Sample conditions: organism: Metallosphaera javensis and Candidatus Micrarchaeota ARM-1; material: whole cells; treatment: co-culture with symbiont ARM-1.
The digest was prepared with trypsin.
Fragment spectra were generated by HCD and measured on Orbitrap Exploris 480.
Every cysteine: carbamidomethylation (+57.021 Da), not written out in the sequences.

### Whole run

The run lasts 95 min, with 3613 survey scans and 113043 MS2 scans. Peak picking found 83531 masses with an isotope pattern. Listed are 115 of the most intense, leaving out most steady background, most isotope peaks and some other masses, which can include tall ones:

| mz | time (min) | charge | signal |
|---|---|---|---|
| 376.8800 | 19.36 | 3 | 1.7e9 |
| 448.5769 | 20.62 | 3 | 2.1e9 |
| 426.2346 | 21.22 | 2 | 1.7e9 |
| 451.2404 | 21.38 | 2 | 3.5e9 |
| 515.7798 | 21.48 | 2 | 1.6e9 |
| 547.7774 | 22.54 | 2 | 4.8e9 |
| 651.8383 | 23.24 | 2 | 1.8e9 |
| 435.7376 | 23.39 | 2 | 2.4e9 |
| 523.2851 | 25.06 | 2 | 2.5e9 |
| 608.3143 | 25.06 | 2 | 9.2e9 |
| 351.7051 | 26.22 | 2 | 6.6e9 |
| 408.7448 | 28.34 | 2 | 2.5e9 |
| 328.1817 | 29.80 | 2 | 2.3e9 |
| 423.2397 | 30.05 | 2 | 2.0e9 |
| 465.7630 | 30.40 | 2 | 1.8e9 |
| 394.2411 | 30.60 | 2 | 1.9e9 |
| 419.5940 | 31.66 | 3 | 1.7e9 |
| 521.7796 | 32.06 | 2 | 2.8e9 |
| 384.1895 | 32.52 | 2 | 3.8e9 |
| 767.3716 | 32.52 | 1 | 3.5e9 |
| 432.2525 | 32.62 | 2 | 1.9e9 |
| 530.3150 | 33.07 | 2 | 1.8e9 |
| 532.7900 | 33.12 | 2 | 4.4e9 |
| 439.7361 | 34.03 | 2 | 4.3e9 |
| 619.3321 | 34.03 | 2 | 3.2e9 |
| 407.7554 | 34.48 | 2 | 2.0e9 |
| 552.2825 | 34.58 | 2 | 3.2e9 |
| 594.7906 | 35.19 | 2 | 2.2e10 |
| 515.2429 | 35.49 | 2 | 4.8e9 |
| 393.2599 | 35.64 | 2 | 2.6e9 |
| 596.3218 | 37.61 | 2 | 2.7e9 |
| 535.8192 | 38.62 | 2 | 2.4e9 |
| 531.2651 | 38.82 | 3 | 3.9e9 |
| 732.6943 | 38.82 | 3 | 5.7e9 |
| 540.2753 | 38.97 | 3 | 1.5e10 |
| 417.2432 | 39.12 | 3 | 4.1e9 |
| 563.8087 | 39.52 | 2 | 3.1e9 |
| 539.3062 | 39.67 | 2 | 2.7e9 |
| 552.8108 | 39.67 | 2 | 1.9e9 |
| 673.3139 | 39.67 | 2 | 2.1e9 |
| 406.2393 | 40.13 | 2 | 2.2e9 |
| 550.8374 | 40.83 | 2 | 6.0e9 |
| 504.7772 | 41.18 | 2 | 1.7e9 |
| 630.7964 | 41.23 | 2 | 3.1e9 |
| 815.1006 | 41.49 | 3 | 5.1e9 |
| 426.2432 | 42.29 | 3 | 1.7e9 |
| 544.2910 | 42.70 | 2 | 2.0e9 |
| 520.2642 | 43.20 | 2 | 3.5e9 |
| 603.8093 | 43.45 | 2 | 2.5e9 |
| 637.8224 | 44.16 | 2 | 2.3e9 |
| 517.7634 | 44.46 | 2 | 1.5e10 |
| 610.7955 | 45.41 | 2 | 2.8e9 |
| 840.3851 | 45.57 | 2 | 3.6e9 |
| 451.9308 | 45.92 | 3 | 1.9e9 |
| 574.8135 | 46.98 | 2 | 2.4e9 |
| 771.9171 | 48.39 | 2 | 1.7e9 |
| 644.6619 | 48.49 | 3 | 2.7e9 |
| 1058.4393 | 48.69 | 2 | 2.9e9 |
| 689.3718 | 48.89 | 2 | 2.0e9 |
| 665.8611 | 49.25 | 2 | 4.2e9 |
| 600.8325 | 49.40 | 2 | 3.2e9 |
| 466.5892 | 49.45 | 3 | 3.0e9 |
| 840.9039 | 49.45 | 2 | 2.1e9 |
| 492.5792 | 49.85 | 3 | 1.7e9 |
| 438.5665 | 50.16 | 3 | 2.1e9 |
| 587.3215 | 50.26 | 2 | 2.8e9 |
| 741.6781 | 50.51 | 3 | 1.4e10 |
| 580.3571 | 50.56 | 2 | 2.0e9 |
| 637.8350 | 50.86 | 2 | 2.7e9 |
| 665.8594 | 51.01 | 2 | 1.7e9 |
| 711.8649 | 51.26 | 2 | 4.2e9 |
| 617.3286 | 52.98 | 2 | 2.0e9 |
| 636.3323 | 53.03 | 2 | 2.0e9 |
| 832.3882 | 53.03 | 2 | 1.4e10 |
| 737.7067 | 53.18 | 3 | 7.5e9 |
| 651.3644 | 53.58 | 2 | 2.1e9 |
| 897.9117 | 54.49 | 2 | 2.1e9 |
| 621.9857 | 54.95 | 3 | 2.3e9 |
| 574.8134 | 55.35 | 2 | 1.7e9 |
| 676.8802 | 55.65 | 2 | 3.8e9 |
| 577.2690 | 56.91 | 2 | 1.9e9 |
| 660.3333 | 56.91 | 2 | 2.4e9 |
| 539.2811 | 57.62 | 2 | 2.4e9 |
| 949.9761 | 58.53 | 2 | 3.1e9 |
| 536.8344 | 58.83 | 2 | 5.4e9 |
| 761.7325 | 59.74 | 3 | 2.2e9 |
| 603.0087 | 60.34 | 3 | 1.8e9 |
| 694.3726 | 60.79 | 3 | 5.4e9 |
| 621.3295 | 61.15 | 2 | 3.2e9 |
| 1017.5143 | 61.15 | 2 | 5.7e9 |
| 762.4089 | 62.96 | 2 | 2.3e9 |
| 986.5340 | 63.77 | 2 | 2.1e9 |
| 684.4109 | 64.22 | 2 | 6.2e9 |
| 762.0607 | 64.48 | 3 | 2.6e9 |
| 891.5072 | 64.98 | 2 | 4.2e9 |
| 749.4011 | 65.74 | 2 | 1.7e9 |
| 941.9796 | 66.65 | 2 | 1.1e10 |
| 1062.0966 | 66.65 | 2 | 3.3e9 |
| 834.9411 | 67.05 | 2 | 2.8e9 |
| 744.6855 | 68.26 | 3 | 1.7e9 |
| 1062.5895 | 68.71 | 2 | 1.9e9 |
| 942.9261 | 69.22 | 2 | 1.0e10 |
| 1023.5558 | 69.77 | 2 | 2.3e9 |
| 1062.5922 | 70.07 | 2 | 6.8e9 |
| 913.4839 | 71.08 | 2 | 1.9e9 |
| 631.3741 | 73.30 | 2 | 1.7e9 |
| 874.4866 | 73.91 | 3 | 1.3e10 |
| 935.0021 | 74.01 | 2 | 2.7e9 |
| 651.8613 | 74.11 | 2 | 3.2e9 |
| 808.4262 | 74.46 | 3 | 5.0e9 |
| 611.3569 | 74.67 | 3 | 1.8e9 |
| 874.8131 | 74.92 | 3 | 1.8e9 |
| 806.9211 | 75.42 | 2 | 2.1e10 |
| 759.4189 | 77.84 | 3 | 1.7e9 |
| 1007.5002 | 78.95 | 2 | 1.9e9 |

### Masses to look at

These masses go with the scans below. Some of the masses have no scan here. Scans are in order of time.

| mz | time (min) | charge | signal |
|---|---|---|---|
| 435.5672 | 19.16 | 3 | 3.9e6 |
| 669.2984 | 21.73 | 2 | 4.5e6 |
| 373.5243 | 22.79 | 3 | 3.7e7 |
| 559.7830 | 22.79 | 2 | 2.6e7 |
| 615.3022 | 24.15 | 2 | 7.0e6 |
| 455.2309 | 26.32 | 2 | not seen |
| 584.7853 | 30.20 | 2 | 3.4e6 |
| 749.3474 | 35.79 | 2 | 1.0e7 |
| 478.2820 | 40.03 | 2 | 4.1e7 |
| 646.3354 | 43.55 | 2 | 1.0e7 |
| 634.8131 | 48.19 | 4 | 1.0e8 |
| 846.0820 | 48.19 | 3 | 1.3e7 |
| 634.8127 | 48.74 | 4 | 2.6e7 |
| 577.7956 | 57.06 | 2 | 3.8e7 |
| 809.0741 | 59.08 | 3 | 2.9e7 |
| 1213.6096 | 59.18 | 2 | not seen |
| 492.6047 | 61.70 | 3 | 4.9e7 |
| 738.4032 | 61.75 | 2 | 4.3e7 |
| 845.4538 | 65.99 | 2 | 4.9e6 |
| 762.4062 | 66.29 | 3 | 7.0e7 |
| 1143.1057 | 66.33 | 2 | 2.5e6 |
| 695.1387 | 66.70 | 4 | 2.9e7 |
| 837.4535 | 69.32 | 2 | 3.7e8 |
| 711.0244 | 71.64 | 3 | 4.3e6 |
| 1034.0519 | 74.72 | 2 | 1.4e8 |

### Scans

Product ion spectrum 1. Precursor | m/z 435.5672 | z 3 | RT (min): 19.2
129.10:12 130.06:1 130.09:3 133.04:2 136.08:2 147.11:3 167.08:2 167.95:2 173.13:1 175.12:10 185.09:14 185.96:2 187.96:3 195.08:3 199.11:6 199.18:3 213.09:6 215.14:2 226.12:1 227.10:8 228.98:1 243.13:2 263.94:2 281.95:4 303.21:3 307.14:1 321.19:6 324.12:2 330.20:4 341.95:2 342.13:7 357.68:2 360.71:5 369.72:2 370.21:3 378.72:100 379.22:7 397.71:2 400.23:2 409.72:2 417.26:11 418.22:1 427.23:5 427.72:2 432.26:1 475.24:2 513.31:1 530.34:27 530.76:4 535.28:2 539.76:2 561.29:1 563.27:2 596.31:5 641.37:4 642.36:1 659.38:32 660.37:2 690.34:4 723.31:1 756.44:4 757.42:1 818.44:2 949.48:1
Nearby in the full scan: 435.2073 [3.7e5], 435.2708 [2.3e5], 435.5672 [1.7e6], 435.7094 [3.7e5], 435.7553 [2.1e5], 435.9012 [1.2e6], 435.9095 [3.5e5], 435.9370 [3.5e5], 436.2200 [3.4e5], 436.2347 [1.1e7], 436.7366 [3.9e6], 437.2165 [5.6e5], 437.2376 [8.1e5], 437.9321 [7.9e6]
Peak annotations: 147.11 = y1 +K; 303.21 = y2 +R; 432.26 = y3 +E; 561.29 = y4 +E; 690.34 = y5 +E; 818.44 = y6 +K; 409.72 = y6^2; 949.48 = y7 +M; 475.24 = y7^2; 539.76 = y8^2 +E; 596.31 = y9^2 +L; 129.10 = y1-H2O; 130.09 = y1-NH3; 530.76 = y8-H2O^2; 199.18 = a2
Assignment: ILEMKEEERK
Probability: 0.90

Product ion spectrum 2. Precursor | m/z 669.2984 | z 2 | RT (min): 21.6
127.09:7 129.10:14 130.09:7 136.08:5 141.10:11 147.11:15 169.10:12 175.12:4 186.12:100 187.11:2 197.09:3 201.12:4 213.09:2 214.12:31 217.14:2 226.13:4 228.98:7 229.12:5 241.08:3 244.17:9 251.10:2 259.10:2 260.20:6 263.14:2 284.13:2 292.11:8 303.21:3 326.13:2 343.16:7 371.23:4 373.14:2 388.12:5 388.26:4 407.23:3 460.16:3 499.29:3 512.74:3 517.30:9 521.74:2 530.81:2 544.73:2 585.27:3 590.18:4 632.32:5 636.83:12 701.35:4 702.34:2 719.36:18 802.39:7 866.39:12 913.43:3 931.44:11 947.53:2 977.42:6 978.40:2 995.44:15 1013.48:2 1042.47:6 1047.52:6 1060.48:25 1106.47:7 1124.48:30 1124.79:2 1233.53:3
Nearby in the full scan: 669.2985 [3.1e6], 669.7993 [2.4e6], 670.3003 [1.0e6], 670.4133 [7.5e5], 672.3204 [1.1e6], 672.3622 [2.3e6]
Peak annotations: 147.11 = y1 +K; 260.20 = y2 +L; 388.26 = y3 +Q; 719.36 = y6 +TDD; 866.39 = y7 +M(ox); 995.44 = y8 +E; 1124.48 = y9 +E; 214.12 = b2 +NV; 343.16 = b3 +E; 129.10 = y1-H2O; 130.09 = y1-NH3; 371.23 = y3-NH3; 701.35 = y6-H2O; 802.39 = y7-CH4SO; 931.44 = y8-CH4SO; 977.42 = y8-H2O; 1060.48 = y9-CH4SO; 1106.47 = y9-H2O; 197.09 = b2-NH3; 326.13 = b3-NH3; 186.12 = a2; 201.12 = internal VE-CO; 229.12 = internal VE; 460.16 = internal TDDQ
Assignment: NVEEM(ox)TDDQLK
Probability: 0.99

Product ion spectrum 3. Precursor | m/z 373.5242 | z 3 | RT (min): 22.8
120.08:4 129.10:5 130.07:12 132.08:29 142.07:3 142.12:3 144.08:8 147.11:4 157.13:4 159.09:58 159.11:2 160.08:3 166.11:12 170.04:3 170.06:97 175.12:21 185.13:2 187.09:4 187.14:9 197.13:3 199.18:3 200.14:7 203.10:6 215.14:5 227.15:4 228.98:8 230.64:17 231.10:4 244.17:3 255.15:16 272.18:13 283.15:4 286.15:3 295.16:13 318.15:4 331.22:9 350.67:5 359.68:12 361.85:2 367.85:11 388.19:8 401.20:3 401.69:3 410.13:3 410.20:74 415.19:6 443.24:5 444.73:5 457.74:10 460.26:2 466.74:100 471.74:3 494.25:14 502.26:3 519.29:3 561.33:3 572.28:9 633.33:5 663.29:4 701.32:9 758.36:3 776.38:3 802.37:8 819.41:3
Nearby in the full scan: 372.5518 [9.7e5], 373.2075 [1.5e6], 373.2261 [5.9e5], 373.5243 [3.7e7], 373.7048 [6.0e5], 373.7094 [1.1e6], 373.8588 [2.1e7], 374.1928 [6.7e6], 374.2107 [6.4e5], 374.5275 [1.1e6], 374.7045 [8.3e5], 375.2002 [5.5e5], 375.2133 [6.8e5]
Peak annotations: 175.12 = y1 +R; 331.22 = y2 +R; 166.11 = y2^2; 460.26 = y3 +E; 230.64 = y3^2; 295.16 = y4^2 +E; 359.68 = y5^2 +E; 410.20 = y6^2 +T; 466.74 = y7^2 +L; 443.24 = y3-NH3; 572.28 = y4-NH3; 286.15 = y4-H2O^2; 701.32 = y5-NH3; 350.67 = y5-H2O^2; 802.37 = y6-NH3; 401.20 = y6-H2O^2; 401.69 = y6-NH3^2; 457.74 = y7-H2O^2; 272.18 = a2; 367.85 = precursor-NH3^3; 187.14 = internal LT-CO; 197.13 = internal LT-H2O; 203.10 = internal TE-CO; 215.14 = internal LT; 231.10 = internal TE; 415.19 = internal EER; 159.09 = imm(W)
Assignment: WLTEEERR
Probability: 0.99

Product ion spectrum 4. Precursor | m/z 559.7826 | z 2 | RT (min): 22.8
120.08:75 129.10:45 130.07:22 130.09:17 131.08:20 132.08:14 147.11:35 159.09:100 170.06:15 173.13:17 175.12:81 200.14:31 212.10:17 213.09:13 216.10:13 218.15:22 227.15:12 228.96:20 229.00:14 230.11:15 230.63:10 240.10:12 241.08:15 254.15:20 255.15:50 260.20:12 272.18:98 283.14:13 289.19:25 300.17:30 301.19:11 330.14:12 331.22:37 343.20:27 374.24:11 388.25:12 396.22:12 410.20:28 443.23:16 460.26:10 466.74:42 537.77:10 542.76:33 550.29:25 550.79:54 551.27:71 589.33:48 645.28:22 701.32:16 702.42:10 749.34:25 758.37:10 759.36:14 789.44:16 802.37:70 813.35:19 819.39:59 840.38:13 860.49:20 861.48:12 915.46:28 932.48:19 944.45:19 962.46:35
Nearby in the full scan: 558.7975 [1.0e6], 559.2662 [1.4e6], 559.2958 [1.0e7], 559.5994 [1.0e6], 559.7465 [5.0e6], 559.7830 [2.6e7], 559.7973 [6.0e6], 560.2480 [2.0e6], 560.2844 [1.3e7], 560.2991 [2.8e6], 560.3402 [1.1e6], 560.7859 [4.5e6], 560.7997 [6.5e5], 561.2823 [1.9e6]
Same neutral mass as scan 3, in a different charge state and at about the same time. Shared peaks include scan 3's y1, y2, y3, y6^2 and y7^2.
Peak annotations: 175.12 = y1 +R; 331.22 = y2 +R; 460.26 = y3 +E; 819.39 = y6 +TEE; 410.20 = y6^2; 932.48 = y7 +L; 466.74 = y7^2; 300.17 = b2 +WL; 944.45 = b7; 443.23 = y3-NH3; 701.32 = y5-NH3; 802.37 = y6-NH3; 915.46 = y7-NH3; 272.18 = a2; 550.79 = precursor-H2O^2; 551.27 = precursor-NH3^2; 159.09 = imm(W)
Assignment: WLTEEERR
Probability: 0.99

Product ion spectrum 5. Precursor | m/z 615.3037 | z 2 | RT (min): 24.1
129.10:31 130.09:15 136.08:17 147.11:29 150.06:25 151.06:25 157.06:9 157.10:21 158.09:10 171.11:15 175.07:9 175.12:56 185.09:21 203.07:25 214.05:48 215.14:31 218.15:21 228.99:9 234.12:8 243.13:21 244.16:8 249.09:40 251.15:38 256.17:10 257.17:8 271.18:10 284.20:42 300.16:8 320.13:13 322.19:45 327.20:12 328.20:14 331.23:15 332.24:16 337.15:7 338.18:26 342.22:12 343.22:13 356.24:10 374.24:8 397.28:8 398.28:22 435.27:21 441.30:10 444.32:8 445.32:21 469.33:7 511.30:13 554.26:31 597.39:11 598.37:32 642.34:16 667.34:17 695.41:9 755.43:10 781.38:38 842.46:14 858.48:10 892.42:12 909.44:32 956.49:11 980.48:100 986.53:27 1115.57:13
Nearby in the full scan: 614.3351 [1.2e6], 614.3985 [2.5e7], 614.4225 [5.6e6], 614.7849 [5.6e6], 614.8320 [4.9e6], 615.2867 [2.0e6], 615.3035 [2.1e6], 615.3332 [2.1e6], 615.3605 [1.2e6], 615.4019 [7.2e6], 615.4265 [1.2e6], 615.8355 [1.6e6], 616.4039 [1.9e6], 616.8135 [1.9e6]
Peak annotations: 147.11 = y1 +K; 374.24 = y3 +QV; 511.30 = y4 +H; 642.34 = y5 +M; 755.43 = y6 +L; 842.46 = y7 +S; 956.49 = y8 +N; 203.07 = b2 +SD; 129.10 = y1-H2O; 130.09 = y1-NH3; 175.07 = a2
Assignment: SDANSLMHQVK
Probability: 0.90

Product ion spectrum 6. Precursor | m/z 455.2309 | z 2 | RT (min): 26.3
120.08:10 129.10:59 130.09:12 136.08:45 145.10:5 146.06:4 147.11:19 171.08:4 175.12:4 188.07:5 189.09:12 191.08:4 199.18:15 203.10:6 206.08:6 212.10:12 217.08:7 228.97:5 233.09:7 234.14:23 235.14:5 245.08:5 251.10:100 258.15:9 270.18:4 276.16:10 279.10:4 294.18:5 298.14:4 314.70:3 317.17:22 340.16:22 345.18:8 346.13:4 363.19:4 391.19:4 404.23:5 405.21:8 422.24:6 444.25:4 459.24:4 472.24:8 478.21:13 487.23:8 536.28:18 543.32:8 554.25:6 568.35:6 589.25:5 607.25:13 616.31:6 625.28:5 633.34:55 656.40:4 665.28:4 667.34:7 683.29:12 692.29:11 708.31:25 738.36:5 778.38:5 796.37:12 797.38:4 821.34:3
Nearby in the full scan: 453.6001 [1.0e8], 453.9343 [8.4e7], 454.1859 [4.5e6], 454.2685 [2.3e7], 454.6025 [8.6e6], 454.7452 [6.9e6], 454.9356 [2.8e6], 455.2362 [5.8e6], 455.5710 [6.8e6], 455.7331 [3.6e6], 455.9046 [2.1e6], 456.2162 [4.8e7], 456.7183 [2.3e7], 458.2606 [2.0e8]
Peak annotations: 147.11 = y1 +K; 276.16 = y2 +E; 391.19 = y3 +D; 554.25 = y4 +Y; 683.29 = y5 +E; 796.37 = y6 +L; 129.10 = y1-H2O; 130.09 = y1-NH3; 258.15 = y2-H2O; 665.28 = y5-H2O; 616.31 = b5-H2O; 199.18 = a2; 136.08 = imm(Y)
Assignment: ILEYDEK
Probability: 0.98

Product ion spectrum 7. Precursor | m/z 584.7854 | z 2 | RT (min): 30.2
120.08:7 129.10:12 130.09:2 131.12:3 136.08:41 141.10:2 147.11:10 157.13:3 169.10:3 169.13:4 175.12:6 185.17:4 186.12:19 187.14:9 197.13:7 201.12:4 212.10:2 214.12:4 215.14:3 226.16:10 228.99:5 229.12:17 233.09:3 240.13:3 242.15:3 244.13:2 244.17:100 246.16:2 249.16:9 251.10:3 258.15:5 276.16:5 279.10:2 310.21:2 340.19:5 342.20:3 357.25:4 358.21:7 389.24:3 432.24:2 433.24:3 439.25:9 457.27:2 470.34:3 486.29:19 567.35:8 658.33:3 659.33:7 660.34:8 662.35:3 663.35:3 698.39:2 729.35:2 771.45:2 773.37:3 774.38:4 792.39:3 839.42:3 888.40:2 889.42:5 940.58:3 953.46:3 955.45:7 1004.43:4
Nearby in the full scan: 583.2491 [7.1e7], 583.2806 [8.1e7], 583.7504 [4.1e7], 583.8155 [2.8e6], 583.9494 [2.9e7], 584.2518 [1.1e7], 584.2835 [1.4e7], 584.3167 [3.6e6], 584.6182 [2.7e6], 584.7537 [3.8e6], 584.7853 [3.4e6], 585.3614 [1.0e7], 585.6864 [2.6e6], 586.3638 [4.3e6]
Peak annotations: 147.11 = y1 +K; 358.21 = y3 +PN; 663.35 = y6 +GTF; 792.39 = y7 +E; 955.45 = y8 +Y; 214.12 = b2 +NV; 129.10 = y1-H2O; 130.09 = y1-NH3; 244.13 = y2-NH3; 774.38 = y7-H2O; 186.12 = a2; 120.08 = imm(F); 136.08 = imm(Y)
Assignment: NVYEGTFPNK
Probability: 0.85
Not ruled out: NVYEGTFNPK (0.10)
The peaks leave doubt about the order of one residue pair.

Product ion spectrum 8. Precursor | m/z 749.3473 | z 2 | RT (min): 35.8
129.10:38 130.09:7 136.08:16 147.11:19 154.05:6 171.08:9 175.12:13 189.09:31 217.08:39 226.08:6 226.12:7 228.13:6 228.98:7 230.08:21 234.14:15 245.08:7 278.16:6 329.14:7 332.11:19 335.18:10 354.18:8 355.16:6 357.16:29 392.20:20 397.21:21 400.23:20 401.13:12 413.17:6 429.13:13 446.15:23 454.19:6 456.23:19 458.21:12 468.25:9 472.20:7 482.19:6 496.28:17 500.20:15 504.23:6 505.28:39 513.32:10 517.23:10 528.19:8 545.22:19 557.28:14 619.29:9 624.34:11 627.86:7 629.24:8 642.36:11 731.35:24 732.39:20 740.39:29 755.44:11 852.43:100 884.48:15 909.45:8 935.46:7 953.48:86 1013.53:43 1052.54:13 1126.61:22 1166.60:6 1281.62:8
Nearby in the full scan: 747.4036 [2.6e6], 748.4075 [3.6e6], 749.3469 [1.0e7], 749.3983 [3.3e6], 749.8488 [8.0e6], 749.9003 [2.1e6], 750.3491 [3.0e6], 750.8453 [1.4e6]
Peak annotations: 147.11 = y1 +K; 234.14 = y2 +S; 397.21 = y3 +Y; 496.28 = y4 +V; 624.34 = y5 +Q; 852.43 = y7 +PM; 953.48 = y8 +T; 1052.54 = y9 +V; 1166.60 = y10 +N; 1281.62 = y11 +D; 217.08 = b2 +SE; 332.11 = b3 +D; 446.15 = b4 +N; 545.22 = b5 +V; 129.10 = y1-H2O; 130.09 = y1-NH3; 935.46 = y8-H2O; 429.13 = b4-NH3; 629.24 = b6-NH3; 189.09 = a2; 517.23 = a5; 228.13 = internal QV; 230.08 = internal DN; 245.08 = internal ED; 329.14 = internal DNV; 357.16 = internal PMQ; 456.23 = internal PMQV; 458.21 = internal TPMQ; 619.29 = internal PMQVY; 136.08 = imm(Y)
Assignment: SEDNVTPMQVYSK
Probability: 0.99

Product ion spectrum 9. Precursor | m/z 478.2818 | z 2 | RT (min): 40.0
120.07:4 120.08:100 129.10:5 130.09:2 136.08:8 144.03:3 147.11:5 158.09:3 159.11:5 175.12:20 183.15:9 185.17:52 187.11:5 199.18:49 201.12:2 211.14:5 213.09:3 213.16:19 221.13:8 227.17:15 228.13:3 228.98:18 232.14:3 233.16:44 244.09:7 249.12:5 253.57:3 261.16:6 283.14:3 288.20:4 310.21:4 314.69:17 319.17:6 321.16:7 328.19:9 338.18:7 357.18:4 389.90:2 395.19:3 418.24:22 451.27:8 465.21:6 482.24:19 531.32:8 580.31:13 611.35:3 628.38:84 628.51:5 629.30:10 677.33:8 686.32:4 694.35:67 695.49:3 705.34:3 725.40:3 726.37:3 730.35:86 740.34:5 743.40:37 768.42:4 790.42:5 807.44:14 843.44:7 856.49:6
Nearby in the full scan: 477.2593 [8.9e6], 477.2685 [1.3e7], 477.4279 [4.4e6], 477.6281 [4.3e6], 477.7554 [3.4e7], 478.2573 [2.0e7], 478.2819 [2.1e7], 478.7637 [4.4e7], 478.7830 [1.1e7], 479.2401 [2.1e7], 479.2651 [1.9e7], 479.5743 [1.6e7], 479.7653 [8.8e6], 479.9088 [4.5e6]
Peak annotations: 175.12 = y1 +R; 232.14 = y2 +G; 418.24 = y4 +SV; 531.32 = y5 +I; 628.38 = y6 +P; 314.69 = y6^2; 743.40 = y7 +D; 856.49 = y8 +L; 213.16 = b2 +VL; 328.19 = b3 +D; 158.09 = y1-NH3; 611.35 = y6-NH3; 725.40 = y7-H2O; 185.17 = a2
Assignment: VLDPISVGR
Probability: 0.99

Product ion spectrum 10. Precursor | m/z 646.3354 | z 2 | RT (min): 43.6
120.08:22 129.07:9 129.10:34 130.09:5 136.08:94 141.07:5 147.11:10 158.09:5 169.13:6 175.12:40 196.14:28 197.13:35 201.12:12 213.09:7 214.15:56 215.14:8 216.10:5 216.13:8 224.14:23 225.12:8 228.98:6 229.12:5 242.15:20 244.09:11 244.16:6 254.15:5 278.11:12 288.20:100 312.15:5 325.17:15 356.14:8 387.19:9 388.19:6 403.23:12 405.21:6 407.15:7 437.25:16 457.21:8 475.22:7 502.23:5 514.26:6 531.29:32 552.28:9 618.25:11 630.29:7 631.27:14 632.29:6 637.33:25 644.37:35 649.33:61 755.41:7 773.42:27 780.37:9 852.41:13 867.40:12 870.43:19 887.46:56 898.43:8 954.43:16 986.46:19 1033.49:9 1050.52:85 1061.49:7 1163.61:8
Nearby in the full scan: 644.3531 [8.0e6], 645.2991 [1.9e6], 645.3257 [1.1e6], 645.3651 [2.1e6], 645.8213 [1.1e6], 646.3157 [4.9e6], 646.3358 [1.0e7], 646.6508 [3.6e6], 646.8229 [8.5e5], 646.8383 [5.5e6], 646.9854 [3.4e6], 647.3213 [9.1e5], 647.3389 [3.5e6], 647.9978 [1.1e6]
Peak annotations: 175.12 = y1 +R; 288.20 = y2 +I; 403.23 = y3 +D; 531.29 = y4 +Q; 644.37 = y5 +I; 773.42 = y6 +E; 887.46 = y7 +N; 1050.52 = y8 +Y; 1163.61 = y9 +L; 242.15 = b2 +QL; 405.21 = b3 +Y; 158.09 = y1-NH3; 514.26 = y4-NH3; 755.41 = y6-H2O; 870.43 = y7-NH3; 1033.49 = y8-NH3; 224.14 = b2-H2O; 225.12 = b2-NH3; 388.19 = b3-NH3; 502.23 = b4-NH3; 630.29 = b5-H2O; 631.27 = b5-NH3; 986.46 = b8-H2O; 214.15 = a2; 637.33 = precursor-H2O^2; 201.12 = internal DI-CO; 216.10 = internal NE-CO; 229.12 = internal DI; 244.09 = internal NE; 278.11 = internal YN; 407.15 = internal YNE; 136.08 = imm(Y)
Assignment: QLYNEIQDIR
Probability: 0.99
Another precursor seems to contribute: EGISKPEEISSMPDVYR (3+), giving 437.25 = y3; 552.28 = y4; 649.33 = y5; 780.37 = y6; 867.40 = y7; 954.43 = y8

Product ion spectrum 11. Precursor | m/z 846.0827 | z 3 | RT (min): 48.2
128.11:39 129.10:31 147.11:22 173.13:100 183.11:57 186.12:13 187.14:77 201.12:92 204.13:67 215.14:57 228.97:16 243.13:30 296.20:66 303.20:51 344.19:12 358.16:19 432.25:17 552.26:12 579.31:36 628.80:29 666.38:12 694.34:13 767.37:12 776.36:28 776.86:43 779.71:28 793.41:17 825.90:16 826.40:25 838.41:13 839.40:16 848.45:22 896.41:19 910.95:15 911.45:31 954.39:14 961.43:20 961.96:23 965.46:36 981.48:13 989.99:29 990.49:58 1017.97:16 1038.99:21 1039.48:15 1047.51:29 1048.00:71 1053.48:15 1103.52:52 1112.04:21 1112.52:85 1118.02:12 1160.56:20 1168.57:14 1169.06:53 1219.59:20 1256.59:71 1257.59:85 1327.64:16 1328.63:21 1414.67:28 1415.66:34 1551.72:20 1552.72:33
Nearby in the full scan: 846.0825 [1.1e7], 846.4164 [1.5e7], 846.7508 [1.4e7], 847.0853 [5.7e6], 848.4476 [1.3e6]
Peak annotations: 147.11 = y1 +K; 204.13 = y2 +G; 303.20 = y3 +V; 432.25 = y4 +E; 579.31 = y5 +F; 694.34 = y6 +D; 793.41 = y7 +V; 965.46 = y9 +GD; 1256.59 = y12 +PGH; 628.80 = y12^2; 1414.67 = y14 +SA; 1551.72 = y15 +H; 776.36 = y15^2; 825.90 = y16^2 +V; 910.95 = y18^2 +GL; 989.99 = y20^2 +GT; 1168.57 = y23^2 +LED; 201.12 = b2 +VT; 129.10 = y1-H2O; 186.12 = y2-H2O; 767.37 = y15-H2O^2; 981.48 = y20-NH3^2; 1038.99 = y21-NH3^2; 183.11 = b2-H2O; 296.20 = b3-H2O; 173.13 = a2; 187.14 = internal TL-CO; 215.14 = internal TL; 243.13 = internal LE; 358.16 = internal LED; 776.86 = y15^2 iso1; 826.40 = y16^2 iso1; 911.45 = y18^2 iso1; 990.49 = y20^2 iso1; 1257.59 = y12 iso1; 1552.72 = y15 iso1
Assignment: VTLEDGTGLVHSAPGHGDVDFEVGK
Probability: 0.99

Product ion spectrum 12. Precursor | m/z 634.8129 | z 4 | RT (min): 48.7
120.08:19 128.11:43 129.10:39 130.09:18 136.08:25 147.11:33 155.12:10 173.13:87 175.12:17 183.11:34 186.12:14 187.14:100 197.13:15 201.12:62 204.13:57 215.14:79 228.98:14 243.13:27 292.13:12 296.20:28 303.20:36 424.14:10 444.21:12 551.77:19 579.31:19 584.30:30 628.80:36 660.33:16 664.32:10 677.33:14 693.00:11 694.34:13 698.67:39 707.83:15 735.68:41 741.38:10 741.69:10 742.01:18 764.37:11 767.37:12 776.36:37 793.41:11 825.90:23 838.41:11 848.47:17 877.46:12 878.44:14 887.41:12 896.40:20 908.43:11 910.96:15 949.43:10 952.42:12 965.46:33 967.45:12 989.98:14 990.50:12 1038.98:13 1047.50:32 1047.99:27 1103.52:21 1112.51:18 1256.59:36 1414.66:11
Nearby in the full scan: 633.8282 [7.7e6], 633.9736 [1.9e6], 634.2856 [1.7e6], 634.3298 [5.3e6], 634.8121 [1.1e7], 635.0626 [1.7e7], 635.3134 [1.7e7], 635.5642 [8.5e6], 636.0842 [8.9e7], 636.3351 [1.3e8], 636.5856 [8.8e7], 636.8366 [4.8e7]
The same neutral mass as scan 11, at another charge. The peaks in common include scan 11's y9, y12, y12^2, y14, y15^2, y16^2, y18^2 and y20^2.
Peak annotations: 147.11 = y1 +K; 204.13 = y2 +G; 303.20 = y3 +V; 579.31 = y5 +FE; 694.34 = y6 +D; 793.41 = y7 +V; 908.43 = y8 +D; 965.46 = y9 +G; 551.77 = y10^2 +H; 1256.59 = y12 +PG; 628.80 = y12^2; 664.32 = y13^2 +A; 1414.66 = y14 +S; 707.83 = y14^2; 776.36 = y15^2 +H; 825.90 = y16^2 +V; 910.96 = y18^2 +GL; 989.98 = y20^2 +GT; 660.33 = y20^3; 1047.50 = y21^2 +D; 698.67 = y21^3; 741.69 = y22^3 +E; 201.12 = b2 +VT; 129.10 = y1-H2O; 130.09 = y1-NH3; 186.12 = y2-H2O; 767.37 = y15-H2O^2; 1038.98 = y21-NH3^2; 1103.52 = y22-NH3^2; 183.11 = b2-H2O; 296.20 = b3-H2O; 173.13 = a2; 187.14 = internal TL-CO; 197.13 = internal TL-H2O; 215.14 = internal TL; 243.13 = internal LE; 120.08 = imm(F)
Assignment: VTLEDGTGLVHSAPGHGDVDFEVGK
Probability: 0.99

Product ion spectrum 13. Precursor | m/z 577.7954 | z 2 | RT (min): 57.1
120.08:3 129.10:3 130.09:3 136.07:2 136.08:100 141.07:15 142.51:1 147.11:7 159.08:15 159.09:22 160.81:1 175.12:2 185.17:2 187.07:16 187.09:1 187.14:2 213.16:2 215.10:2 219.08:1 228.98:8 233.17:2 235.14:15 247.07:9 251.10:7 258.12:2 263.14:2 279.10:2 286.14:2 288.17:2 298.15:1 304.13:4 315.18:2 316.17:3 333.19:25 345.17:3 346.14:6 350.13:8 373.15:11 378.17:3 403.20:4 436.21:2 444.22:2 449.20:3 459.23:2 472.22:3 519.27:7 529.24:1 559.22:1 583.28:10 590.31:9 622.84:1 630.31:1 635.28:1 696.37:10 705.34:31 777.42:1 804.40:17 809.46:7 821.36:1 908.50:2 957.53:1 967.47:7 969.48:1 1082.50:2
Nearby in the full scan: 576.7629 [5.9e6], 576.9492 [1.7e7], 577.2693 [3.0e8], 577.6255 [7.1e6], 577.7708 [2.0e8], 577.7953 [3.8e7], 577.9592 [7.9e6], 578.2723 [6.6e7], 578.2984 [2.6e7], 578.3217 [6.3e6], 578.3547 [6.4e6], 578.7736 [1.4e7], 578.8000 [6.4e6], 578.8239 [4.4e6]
Peak annotations: 175.12 = y1 +R; 436.21 = y4 +SSS; 583.28 = y5 +F; 696.37 = y6 +I; 809.46 = y7 +L; 247.07 = b2 +MD; 346.14 = b3 +V; 459.23 = b4 +L; 219.08 = a2; 120.08 = imm(F)
Assignment: MDVLIFSSSR
Probability: 0.90

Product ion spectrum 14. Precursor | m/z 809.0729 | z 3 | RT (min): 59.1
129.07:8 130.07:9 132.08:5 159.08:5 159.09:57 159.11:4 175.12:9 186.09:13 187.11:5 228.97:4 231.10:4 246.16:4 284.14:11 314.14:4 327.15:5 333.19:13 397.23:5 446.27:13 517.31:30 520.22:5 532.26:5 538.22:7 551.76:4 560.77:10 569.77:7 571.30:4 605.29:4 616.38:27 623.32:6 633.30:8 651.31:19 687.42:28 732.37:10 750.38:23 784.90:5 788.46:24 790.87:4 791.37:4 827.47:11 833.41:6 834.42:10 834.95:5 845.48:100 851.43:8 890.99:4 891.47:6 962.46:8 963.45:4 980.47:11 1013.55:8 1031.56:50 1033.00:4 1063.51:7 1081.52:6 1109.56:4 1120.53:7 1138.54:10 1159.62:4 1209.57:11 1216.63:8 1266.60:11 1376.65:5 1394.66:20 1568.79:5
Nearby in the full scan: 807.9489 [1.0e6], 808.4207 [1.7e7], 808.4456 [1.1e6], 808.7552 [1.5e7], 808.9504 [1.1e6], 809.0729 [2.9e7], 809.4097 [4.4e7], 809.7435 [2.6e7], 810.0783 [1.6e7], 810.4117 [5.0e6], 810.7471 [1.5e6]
Peak annotations: 175.12 = y1 +R; 246.16 = y2 +A; 333.19 = y3 +S; 446.27 = y4 +L; 517.31 = y5 +A; 616.38 = y6 +V; 687.42 = y7 +A; 788.46 = y8 +T; 845.48 = y9 +G; 1031.56 = y10 +W; 1159.62 = y11 +Q; 538.22 = b5; 651.31 = b6 +L; 750.38 = b7 +V; 851.43 = b8 +T; 980.47 = b9 +E; 1081.52 = b10 +T; 1138.54 = b11 +G; 569.77 = b11^2; 1209.57 = b12 +A; 605.29 = b12^2; 1266.60 = b13 +G; 1394.66 = b14 +Q; 790.87 = b15^2 +W; 827.47 = y9-H2O; 1013.55 = y10-H2O; 571.30 = y11-H2O^2; 520.22 = b5-H2O; 633.30 = b6-H2O; 732.37 = b7-H2O; 833.41 = b8-H2O; 962.46 = b9-H2O; 1063.51 = b10-H2O; 532.26 = b10-H2O^2; 1120.53 = b11-H2O; 560.77 = b11-H2O^2; 1376.65 = b14-H2O; 159.08 = a2; 623.32 = a6; 129.07 = internal GA; 186.09 = internal GQ; 231.10 = internal TE; 159.09 = imm(W); 791.37 = b15^2 iso1
Assignment: EGVDHLVTETGAGQWGTAVALSAR
Probability: 0.99

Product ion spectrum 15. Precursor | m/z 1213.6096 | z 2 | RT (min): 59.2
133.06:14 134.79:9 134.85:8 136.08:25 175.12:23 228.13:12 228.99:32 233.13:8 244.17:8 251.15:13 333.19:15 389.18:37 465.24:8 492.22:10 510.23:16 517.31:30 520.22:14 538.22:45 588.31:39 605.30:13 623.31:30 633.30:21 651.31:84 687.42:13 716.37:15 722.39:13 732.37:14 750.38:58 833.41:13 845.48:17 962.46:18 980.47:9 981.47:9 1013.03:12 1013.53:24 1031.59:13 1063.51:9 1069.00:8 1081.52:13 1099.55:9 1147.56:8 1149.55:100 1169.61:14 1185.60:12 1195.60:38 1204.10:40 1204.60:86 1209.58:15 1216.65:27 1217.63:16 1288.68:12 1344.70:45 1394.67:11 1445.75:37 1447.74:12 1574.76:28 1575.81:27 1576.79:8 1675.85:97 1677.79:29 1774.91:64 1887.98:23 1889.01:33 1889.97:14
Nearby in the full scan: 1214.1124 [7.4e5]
Peak annotations: 175.12 = y1 +R; 333.19 = y3 +SA; 517.31 = y5 +AL; 687.42 = y7 +AV; 845.48 = y9 +GT; 1216.65 = y12 +GQW; 1344.70 = y14 +GA; 1445.75 = y15 +T; 1574.76 = y16 +E; 1675.85 = y17 +T; 1774.91 = y18 +V; 1887.98 = y19 +L; 1013.03 = y20^2 +H; 538.22 = b5; 651.31 = b6 +L; 750.38 = b7 +V; 980.47 = b9 +TE; 1081.52 = b10 +T; 1209.58 = b12 +GA; 605.30 = b12^2; 1394.67 = b14 +GQ; 520.22 = b5-H2O; 633.30 = b6-H2O; 732.37 = b7-H2O; 833.41 = b8-H2O; 962.46 = b9-H2O; 1063.51 = b10-H2O; 981.47 = b20-H2O^2; 510.23 = a5; 623.31 = a6; 722.39 = a7; 1204.10 = precursor-H2O^2; 1204.60 = precursor-NH3^2; 251.15 = internal HL; 465.24 = internal VDHL; 1013.53 = y20^2 iso1
Assignment: EGVDHLVTETGAGQWGTAVALSAR with an M+1 precursor
Probability: 0.99

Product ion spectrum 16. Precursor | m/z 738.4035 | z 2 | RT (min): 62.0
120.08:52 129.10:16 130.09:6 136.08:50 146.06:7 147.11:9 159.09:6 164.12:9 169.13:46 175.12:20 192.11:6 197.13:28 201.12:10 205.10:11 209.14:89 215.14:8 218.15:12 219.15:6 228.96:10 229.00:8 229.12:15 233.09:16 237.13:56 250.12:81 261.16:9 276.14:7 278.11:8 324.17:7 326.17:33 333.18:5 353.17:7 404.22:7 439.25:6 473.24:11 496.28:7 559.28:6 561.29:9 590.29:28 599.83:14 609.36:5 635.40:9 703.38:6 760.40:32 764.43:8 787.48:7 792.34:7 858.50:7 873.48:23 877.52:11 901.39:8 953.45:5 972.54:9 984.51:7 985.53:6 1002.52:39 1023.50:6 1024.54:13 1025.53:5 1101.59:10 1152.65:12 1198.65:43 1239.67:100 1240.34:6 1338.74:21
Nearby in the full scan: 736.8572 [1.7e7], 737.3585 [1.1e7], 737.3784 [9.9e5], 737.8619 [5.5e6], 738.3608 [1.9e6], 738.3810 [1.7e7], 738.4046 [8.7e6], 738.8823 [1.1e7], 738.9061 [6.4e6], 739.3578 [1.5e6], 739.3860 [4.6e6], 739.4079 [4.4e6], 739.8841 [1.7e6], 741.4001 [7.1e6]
Peak annotations: 175.12 = y1 +R; 635.40 = y5; 764.43 = y6 +E; 877.52 = y7 +I; 439.25 = y7^2; 1152.65 = y9 +QF; 1239.67 = y10 +S; 1338.74 = y11 +V; 237.13 = b2 +HV; 324.17 = b3 +S; 1101.59 = b9; 209.14 = a2; 120.08 = imm(F)
Assignment: HVSQFIEFLSIR
Probability: 0.99

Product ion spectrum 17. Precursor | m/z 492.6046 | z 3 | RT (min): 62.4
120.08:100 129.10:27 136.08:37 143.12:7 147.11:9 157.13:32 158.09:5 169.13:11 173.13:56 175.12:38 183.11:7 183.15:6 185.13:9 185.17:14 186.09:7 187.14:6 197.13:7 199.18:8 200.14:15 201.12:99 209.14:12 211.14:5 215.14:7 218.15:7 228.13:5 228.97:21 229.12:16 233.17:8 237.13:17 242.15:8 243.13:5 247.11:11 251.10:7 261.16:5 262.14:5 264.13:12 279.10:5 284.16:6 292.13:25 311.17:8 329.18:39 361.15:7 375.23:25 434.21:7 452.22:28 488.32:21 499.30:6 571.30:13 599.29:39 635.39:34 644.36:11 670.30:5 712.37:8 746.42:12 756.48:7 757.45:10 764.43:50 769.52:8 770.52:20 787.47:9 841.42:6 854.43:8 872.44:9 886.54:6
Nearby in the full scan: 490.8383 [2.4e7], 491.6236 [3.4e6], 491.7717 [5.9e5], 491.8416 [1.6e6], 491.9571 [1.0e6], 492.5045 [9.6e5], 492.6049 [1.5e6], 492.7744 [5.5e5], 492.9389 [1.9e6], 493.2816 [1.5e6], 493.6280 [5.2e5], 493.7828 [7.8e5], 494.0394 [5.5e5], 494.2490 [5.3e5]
Same neutral mass as scan 16, in a different charge state and at about the same time. Shared peaks include that scan's b2, y1, y5 and y6.
Peak annotations: 175.12 = y1 +R; 375.23 = y3 +SI; 488.32 = y4 +L; 635.39 = y5 +F; 764.43 = y6 +E; 237.13 = b2 +HV; 452.22 = b4 +SQ; 599.29 = b5 +F; 712.37 = b6 +I; 841.42 = b7 +E; 158.09 = y1-NH3; 746.42 = y6-H2O; 434.21 = b4-H2O; 209.14 = a2; 571.30 = a5; 120.08 = imm(F)
Assignment: HVSQFIEFLSIR
Probability: 0.99

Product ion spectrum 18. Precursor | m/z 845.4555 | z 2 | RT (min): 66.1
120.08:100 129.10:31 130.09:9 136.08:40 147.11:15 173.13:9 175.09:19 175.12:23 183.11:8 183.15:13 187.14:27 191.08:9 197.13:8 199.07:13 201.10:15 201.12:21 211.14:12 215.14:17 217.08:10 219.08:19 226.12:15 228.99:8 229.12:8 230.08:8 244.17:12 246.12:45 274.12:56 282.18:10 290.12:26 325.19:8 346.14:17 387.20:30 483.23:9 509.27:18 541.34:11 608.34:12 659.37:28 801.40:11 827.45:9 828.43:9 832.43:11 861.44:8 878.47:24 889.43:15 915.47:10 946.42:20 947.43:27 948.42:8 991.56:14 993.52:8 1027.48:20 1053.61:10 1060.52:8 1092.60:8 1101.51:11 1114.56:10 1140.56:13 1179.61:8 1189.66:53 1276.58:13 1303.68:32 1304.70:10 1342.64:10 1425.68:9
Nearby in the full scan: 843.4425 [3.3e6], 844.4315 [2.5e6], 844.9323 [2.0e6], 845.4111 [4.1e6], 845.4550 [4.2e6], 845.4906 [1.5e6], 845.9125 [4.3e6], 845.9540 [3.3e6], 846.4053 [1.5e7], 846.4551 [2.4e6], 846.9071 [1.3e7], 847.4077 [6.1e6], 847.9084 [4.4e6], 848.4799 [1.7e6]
Peak annotations: 147.11 = y1 +K; 509.27 = y5; 608.34 = y6 +V; 878.47 = y9 +GNV; 991.56 = y10 +L; 1092.60 = y11 +T; 1189.66 = y12 +P; 274.12 = b2 +W(ox)A; 387.20 = b3 +I; 129.10 = y1-H2O; 130.09 = y1-NH3; 201.12 = y2-NH3; 861.44 = y9-NH3; 483.23 = b4-H2O; 175.09 = a1; 246.12 = a2; 187.14 = internal TL-CO; 197.13 = internal TL-H2O; 215.14 = internal TL; 325.19 = internal INP; 120.08 = imm(F)
Assignment: W(ox)AINPTLGNVVFGSAK
Probability: 0.75

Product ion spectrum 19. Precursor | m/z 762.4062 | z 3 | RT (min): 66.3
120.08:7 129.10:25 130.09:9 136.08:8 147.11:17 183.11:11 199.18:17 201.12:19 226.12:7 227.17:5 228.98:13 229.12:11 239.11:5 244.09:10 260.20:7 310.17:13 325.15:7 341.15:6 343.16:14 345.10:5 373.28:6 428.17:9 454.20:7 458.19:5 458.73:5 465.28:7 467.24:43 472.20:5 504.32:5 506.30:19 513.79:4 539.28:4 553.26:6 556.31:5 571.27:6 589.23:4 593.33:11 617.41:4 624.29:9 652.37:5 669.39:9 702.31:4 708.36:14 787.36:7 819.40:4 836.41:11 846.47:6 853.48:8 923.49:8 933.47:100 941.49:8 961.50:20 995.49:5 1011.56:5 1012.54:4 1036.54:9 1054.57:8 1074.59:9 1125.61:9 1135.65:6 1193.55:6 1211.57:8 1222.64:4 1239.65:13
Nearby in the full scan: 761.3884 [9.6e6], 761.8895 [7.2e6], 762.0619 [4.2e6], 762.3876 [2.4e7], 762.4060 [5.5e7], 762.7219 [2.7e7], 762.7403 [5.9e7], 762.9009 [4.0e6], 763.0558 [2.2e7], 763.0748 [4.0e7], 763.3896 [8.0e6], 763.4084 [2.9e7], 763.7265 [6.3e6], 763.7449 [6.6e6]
Peak annotations: 147.11 = y1 +K; 310.17 = y2 +Y; 506.30 = y4 +PV; 593.33 = y5 +S; 708.36 = y6 +D; 836.41 = y7 +Q; 933.47 = y8 +P; 467.24 = y8^2; 229.12 = b2 +EV; 343.16 = b3 +N; 472.20 = b4 +E; 571.27 = b5 +V; 941.49 = b8 +LKE; 1054.57 = b9 +L; 1125.61 = b10 +A; 1239.65 = b11 +N; 129.10 = y1-H2O; 130.09 = y1-NH3; 819.40 = y7-NH3; 458.73 = y8-NH3^2; 325.15 = b3-H2O; 454.20 = b4-H2O; 553.26 = b5-H2O; 923.49 = b8-H2O; 1222.64 = b11-NH3; 201.12 = a2; 226.12 = internal PQ; 244.09 = internal NE; 341.15 = internal PQD; 136.08 = imm(Y)
Assignment: EVNEVLKELANIPQDSPVYK
Probability: 0.99

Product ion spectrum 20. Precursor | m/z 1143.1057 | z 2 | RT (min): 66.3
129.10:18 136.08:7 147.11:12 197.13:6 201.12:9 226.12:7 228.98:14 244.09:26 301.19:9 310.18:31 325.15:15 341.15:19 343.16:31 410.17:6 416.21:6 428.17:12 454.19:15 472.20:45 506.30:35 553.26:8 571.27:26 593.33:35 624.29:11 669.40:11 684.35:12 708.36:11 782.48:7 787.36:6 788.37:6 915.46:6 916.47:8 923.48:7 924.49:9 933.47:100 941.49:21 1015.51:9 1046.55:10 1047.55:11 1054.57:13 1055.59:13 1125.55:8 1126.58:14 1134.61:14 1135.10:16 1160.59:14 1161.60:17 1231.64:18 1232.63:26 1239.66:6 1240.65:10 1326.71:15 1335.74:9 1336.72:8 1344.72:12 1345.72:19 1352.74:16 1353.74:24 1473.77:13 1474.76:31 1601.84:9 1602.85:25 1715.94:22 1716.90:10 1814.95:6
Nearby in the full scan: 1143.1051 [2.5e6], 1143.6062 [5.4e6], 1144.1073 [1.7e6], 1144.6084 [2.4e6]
Same neutral mass as scan 19, at another charge and at about the same time. Recurring here: that scan's b9, b11, y1, y2, y4, y5, y6 and y8.
Peak annotations: 147.11 = y1 +K; 310.18 = y2 +Y; 506.30 = y4 +PV; 593.33 = y5 +S; 708.36 = y6 +D; 933.47 = y8 +PQ; 1046.55 = y9 +I; 1160.59 = y10 +N; 1231.64 = y11 +A; 1344.72 = y12 +L; 1473.77 = y13 +E; 343.16 = b3 +EVN; 472.20 = b4 +E; 571.27 = b5 +V; 684.35 = b6 +L; 941.49 = b8 +KE; 1054.57 = b9 +L; 1239.66 = b11 +AN; 1352.74 = b12 +I; 129.10 = y1-H2O; 915.46 = y8-H2O; 1326.71 = y12-H2O; 325.15 = b3-H2O; 553.26 = b5-H2O; 923.48 = b8-H2O; 201.12 = a2; 197.13 = internal PV; 226.12 = internal PQ; 244.09 = internal NE; 341.15 = internal PQD; 428.17 = internal PQDS; 136.08 = imm(Y); 1047.55 = y9 iso1; 1161.60 = y10 iso1; 1232.63 = y11 iso1; 1345.72 = y12 iso1; 1353.74 = b12 iso1
Assignment: EVNEVLKELANIPQDSPVYK
Probability: 0.99

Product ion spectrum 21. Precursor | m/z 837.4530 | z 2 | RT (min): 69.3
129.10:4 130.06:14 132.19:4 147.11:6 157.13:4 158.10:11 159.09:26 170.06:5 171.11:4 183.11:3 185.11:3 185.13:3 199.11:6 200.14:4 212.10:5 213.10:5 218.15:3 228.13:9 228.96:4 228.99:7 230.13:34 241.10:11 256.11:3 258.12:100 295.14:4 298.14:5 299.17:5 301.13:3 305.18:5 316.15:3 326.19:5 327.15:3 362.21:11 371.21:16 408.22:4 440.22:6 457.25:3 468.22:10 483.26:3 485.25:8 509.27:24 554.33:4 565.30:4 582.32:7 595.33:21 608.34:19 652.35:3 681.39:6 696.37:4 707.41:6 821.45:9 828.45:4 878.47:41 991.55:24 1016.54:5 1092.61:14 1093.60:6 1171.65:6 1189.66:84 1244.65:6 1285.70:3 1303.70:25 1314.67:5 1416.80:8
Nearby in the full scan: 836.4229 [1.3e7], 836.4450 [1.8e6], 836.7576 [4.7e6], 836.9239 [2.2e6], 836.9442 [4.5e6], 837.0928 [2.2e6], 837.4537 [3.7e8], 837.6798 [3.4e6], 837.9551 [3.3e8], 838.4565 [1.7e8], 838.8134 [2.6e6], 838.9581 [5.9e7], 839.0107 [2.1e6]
Peak annotations: 147.11 = y1 +K; 218.15 = y2 +A; 305.18 = y3 +S; 362.21 = y4 +G; 509.27 = y5 +F; 608.34 = y6 +V; 707.41 = y7 +V; 821.45 = y8 +N; 878.47 = y9 +G; 991.55 = y10 +L; 1092.61 = y11 +T; 1189.66 = y12 +P; 595.33 = y12^2; 1303.70 = y13 +N; 652.35 = y13^2; 1416.80 = y14 +I; 258.12 = b2 +WA; 371.21 = b3 +I; 485.25 = b4 +N; 129.10 = y1-H2O; 200.14 = y2-H2O; 1171.65 = y12-H2O; 468.22 = b4-NH3; 230.13 = a2; 457.25 = a4; 828.45 = precursor-H2O^2; 157.13 = internal AI-CO; 171.11 = internal LG; 185.13 = internal AI; 199.11 = internal PT; 212.10 = internal NP; 228.13 = internal IN; 299.17 = internal AIN; 483.26 = internal PTLGN; 582.32 = internal PTLGNV; 159.09 = imm(W)
Assignment: WAINPTLGNVVFGSAK
Probability: 0.99

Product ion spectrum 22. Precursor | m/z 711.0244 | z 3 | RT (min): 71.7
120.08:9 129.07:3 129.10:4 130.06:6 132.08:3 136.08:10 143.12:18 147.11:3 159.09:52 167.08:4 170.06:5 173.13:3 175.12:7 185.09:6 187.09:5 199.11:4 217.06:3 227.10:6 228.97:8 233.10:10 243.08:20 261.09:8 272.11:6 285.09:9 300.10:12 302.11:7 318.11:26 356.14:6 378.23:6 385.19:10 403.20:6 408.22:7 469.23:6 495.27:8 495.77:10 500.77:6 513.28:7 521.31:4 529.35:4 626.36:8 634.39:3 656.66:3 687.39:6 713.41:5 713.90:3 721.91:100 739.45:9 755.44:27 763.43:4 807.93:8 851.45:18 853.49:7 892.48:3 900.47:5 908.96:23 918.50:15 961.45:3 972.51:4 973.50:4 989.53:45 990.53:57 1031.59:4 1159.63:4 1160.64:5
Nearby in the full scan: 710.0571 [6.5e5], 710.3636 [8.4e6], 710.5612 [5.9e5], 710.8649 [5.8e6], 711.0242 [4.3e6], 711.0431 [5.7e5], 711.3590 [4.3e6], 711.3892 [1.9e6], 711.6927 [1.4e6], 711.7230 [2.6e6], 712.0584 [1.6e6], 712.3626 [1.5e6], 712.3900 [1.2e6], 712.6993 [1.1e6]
Peak annotations: 175.12 = y1 +R; 687.39 = y5; 721.91 = y12^2; 807.93 = y14^2 +GD; 851.45 = y15^2 +S; 908.96 = y16^2 +D; 129.07 = b2 +GA; 513.28 = internal EINR; 120.08 = imm(F); 159.09 = imm(W)
Assignment: GAWDSGDPGLLFIDEINRR
Probability: 0.90
Another precursor seems to contribute: EMGIPEELLNFK (2+), giving 147.11 = y1; 261.09 = b2; 318.11 = b3; 408.22 = y3; 521.31 = y4; 634.39 = y5; 763.43 = y6; 892.48 = y7; 989.53 = y8; 1159.63 = y10

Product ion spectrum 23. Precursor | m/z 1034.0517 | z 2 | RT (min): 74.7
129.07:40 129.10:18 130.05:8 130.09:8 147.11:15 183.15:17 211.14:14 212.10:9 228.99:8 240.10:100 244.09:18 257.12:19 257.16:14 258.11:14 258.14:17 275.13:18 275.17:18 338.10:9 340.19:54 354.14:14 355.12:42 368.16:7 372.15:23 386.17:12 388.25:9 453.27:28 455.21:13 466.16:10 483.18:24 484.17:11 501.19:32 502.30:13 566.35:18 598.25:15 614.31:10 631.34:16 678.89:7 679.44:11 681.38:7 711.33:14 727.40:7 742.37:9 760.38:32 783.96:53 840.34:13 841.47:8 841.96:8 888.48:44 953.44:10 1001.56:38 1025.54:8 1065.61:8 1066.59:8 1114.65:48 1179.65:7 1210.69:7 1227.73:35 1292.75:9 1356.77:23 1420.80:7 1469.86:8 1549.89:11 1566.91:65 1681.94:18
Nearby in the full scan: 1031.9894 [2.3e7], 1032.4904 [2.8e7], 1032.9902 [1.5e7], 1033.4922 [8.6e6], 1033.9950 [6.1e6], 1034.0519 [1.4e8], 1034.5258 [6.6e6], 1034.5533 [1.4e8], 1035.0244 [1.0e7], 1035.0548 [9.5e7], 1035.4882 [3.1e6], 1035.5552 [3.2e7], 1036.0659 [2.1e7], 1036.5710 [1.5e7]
Peak annotations: 147.11 = y1 +K; 275.17 = y2 +Q; 388.25 = y3 +L; 502.30 = y4 +N; 631.34 = y5 +E; 760.38 = y6 +E; 888.48 = y7 +K; 1001.56 = y8 +L; 1114.65 = y9 +L; 1227.73 = y10 +I; 1356.77 = y11 +E; 678.89 = y11^2; 1469.86 = y12 +L; 1566.91 = y13 +P; 783.96 = y13^2; 1681.94 = y14 +D; 841.47 = y14^2; 130.05 = b1 +(ac)-S; 258.11 = b2 +Q; 386.17 = b3 +Q; 501.19 = b4 +D; 598.25 = b5 +P; 711.33 = b6 +L; 129.10 = y1-H2O; 130.09 = y1-NH3; 257.16 = y2-H2O; 258.14 = y2-NH3; 742.37 = y6-H2O; 1549.89 = y13-NH3; 240.10 = b2-H2O; 368.16 = b3-H2O; 483.18 = b4-H2O; 1025.54 = precursor-NH3^2; 183.15 = internal PL-CO; 211.14 = internal PL; 244.09 = internal QD; 257.12 = internal QQ; 340.19 = internal PLE; 372.15 = internal QQD; 453.27 = internal PLEI; 455.21 = internal DPLE; 566.35 = internal PLEIL; 679.44 = internal PLEILL
Assignment: (ac)-SQQDPLEILLKEENLQK
Probability: 0.99

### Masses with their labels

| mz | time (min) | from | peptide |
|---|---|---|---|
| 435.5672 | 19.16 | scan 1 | ILEMKEEERK |
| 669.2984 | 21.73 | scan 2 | NVEEM(ox)TDDQLK |
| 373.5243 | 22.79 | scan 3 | WLTEEERR |
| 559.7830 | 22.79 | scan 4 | WLTEEERR |
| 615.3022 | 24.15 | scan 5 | SDANSLMHQVK |
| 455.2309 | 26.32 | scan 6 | ILEYDEK |
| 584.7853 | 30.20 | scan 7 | NVYEGTFPNK |
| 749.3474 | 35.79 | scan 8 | SEDNVTPMQVYSK |
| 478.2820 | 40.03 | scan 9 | VLDPISVGR |
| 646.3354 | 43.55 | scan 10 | QLYNEIQDIR |
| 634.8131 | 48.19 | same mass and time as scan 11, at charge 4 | VTLEDGTGLVHSAPGHGDVDFEVGK |
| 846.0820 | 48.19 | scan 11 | VTLEDGTGLVHSAPGHGDVDFEVGK |
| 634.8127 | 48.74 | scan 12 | VTLEDGTGLVHSAPGHGDVDFEVGK |
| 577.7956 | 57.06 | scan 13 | MDVLIFSSSR |
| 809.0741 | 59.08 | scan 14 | EGVDHLVTETGAGQWGTAVALSAR |
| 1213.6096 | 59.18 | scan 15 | EGVDHLVTETGAGQWGTAVALSAR with an M+1 precursor |
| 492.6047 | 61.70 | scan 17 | HVSQFIEFLSIR |
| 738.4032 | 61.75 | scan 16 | HVSQFIEFLSIR |
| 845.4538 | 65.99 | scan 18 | W(ox)AINPTLGNVVFGSAK (uncertain) |
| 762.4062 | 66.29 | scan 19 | EVNEVLKELANIPQDSPVYK |
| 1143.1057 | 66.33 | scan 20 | EVNEVLKELANIPQDSPVYK |
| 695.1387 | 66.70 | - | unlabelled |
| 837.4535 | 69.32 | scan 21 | WAINPTLGNVVFGSAK |
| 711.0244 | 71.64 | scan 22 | GAWDSGDPGLLFIDEINRR |
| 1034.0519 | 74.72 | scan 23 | (ac)-SQQDPLEILLKEENLQK |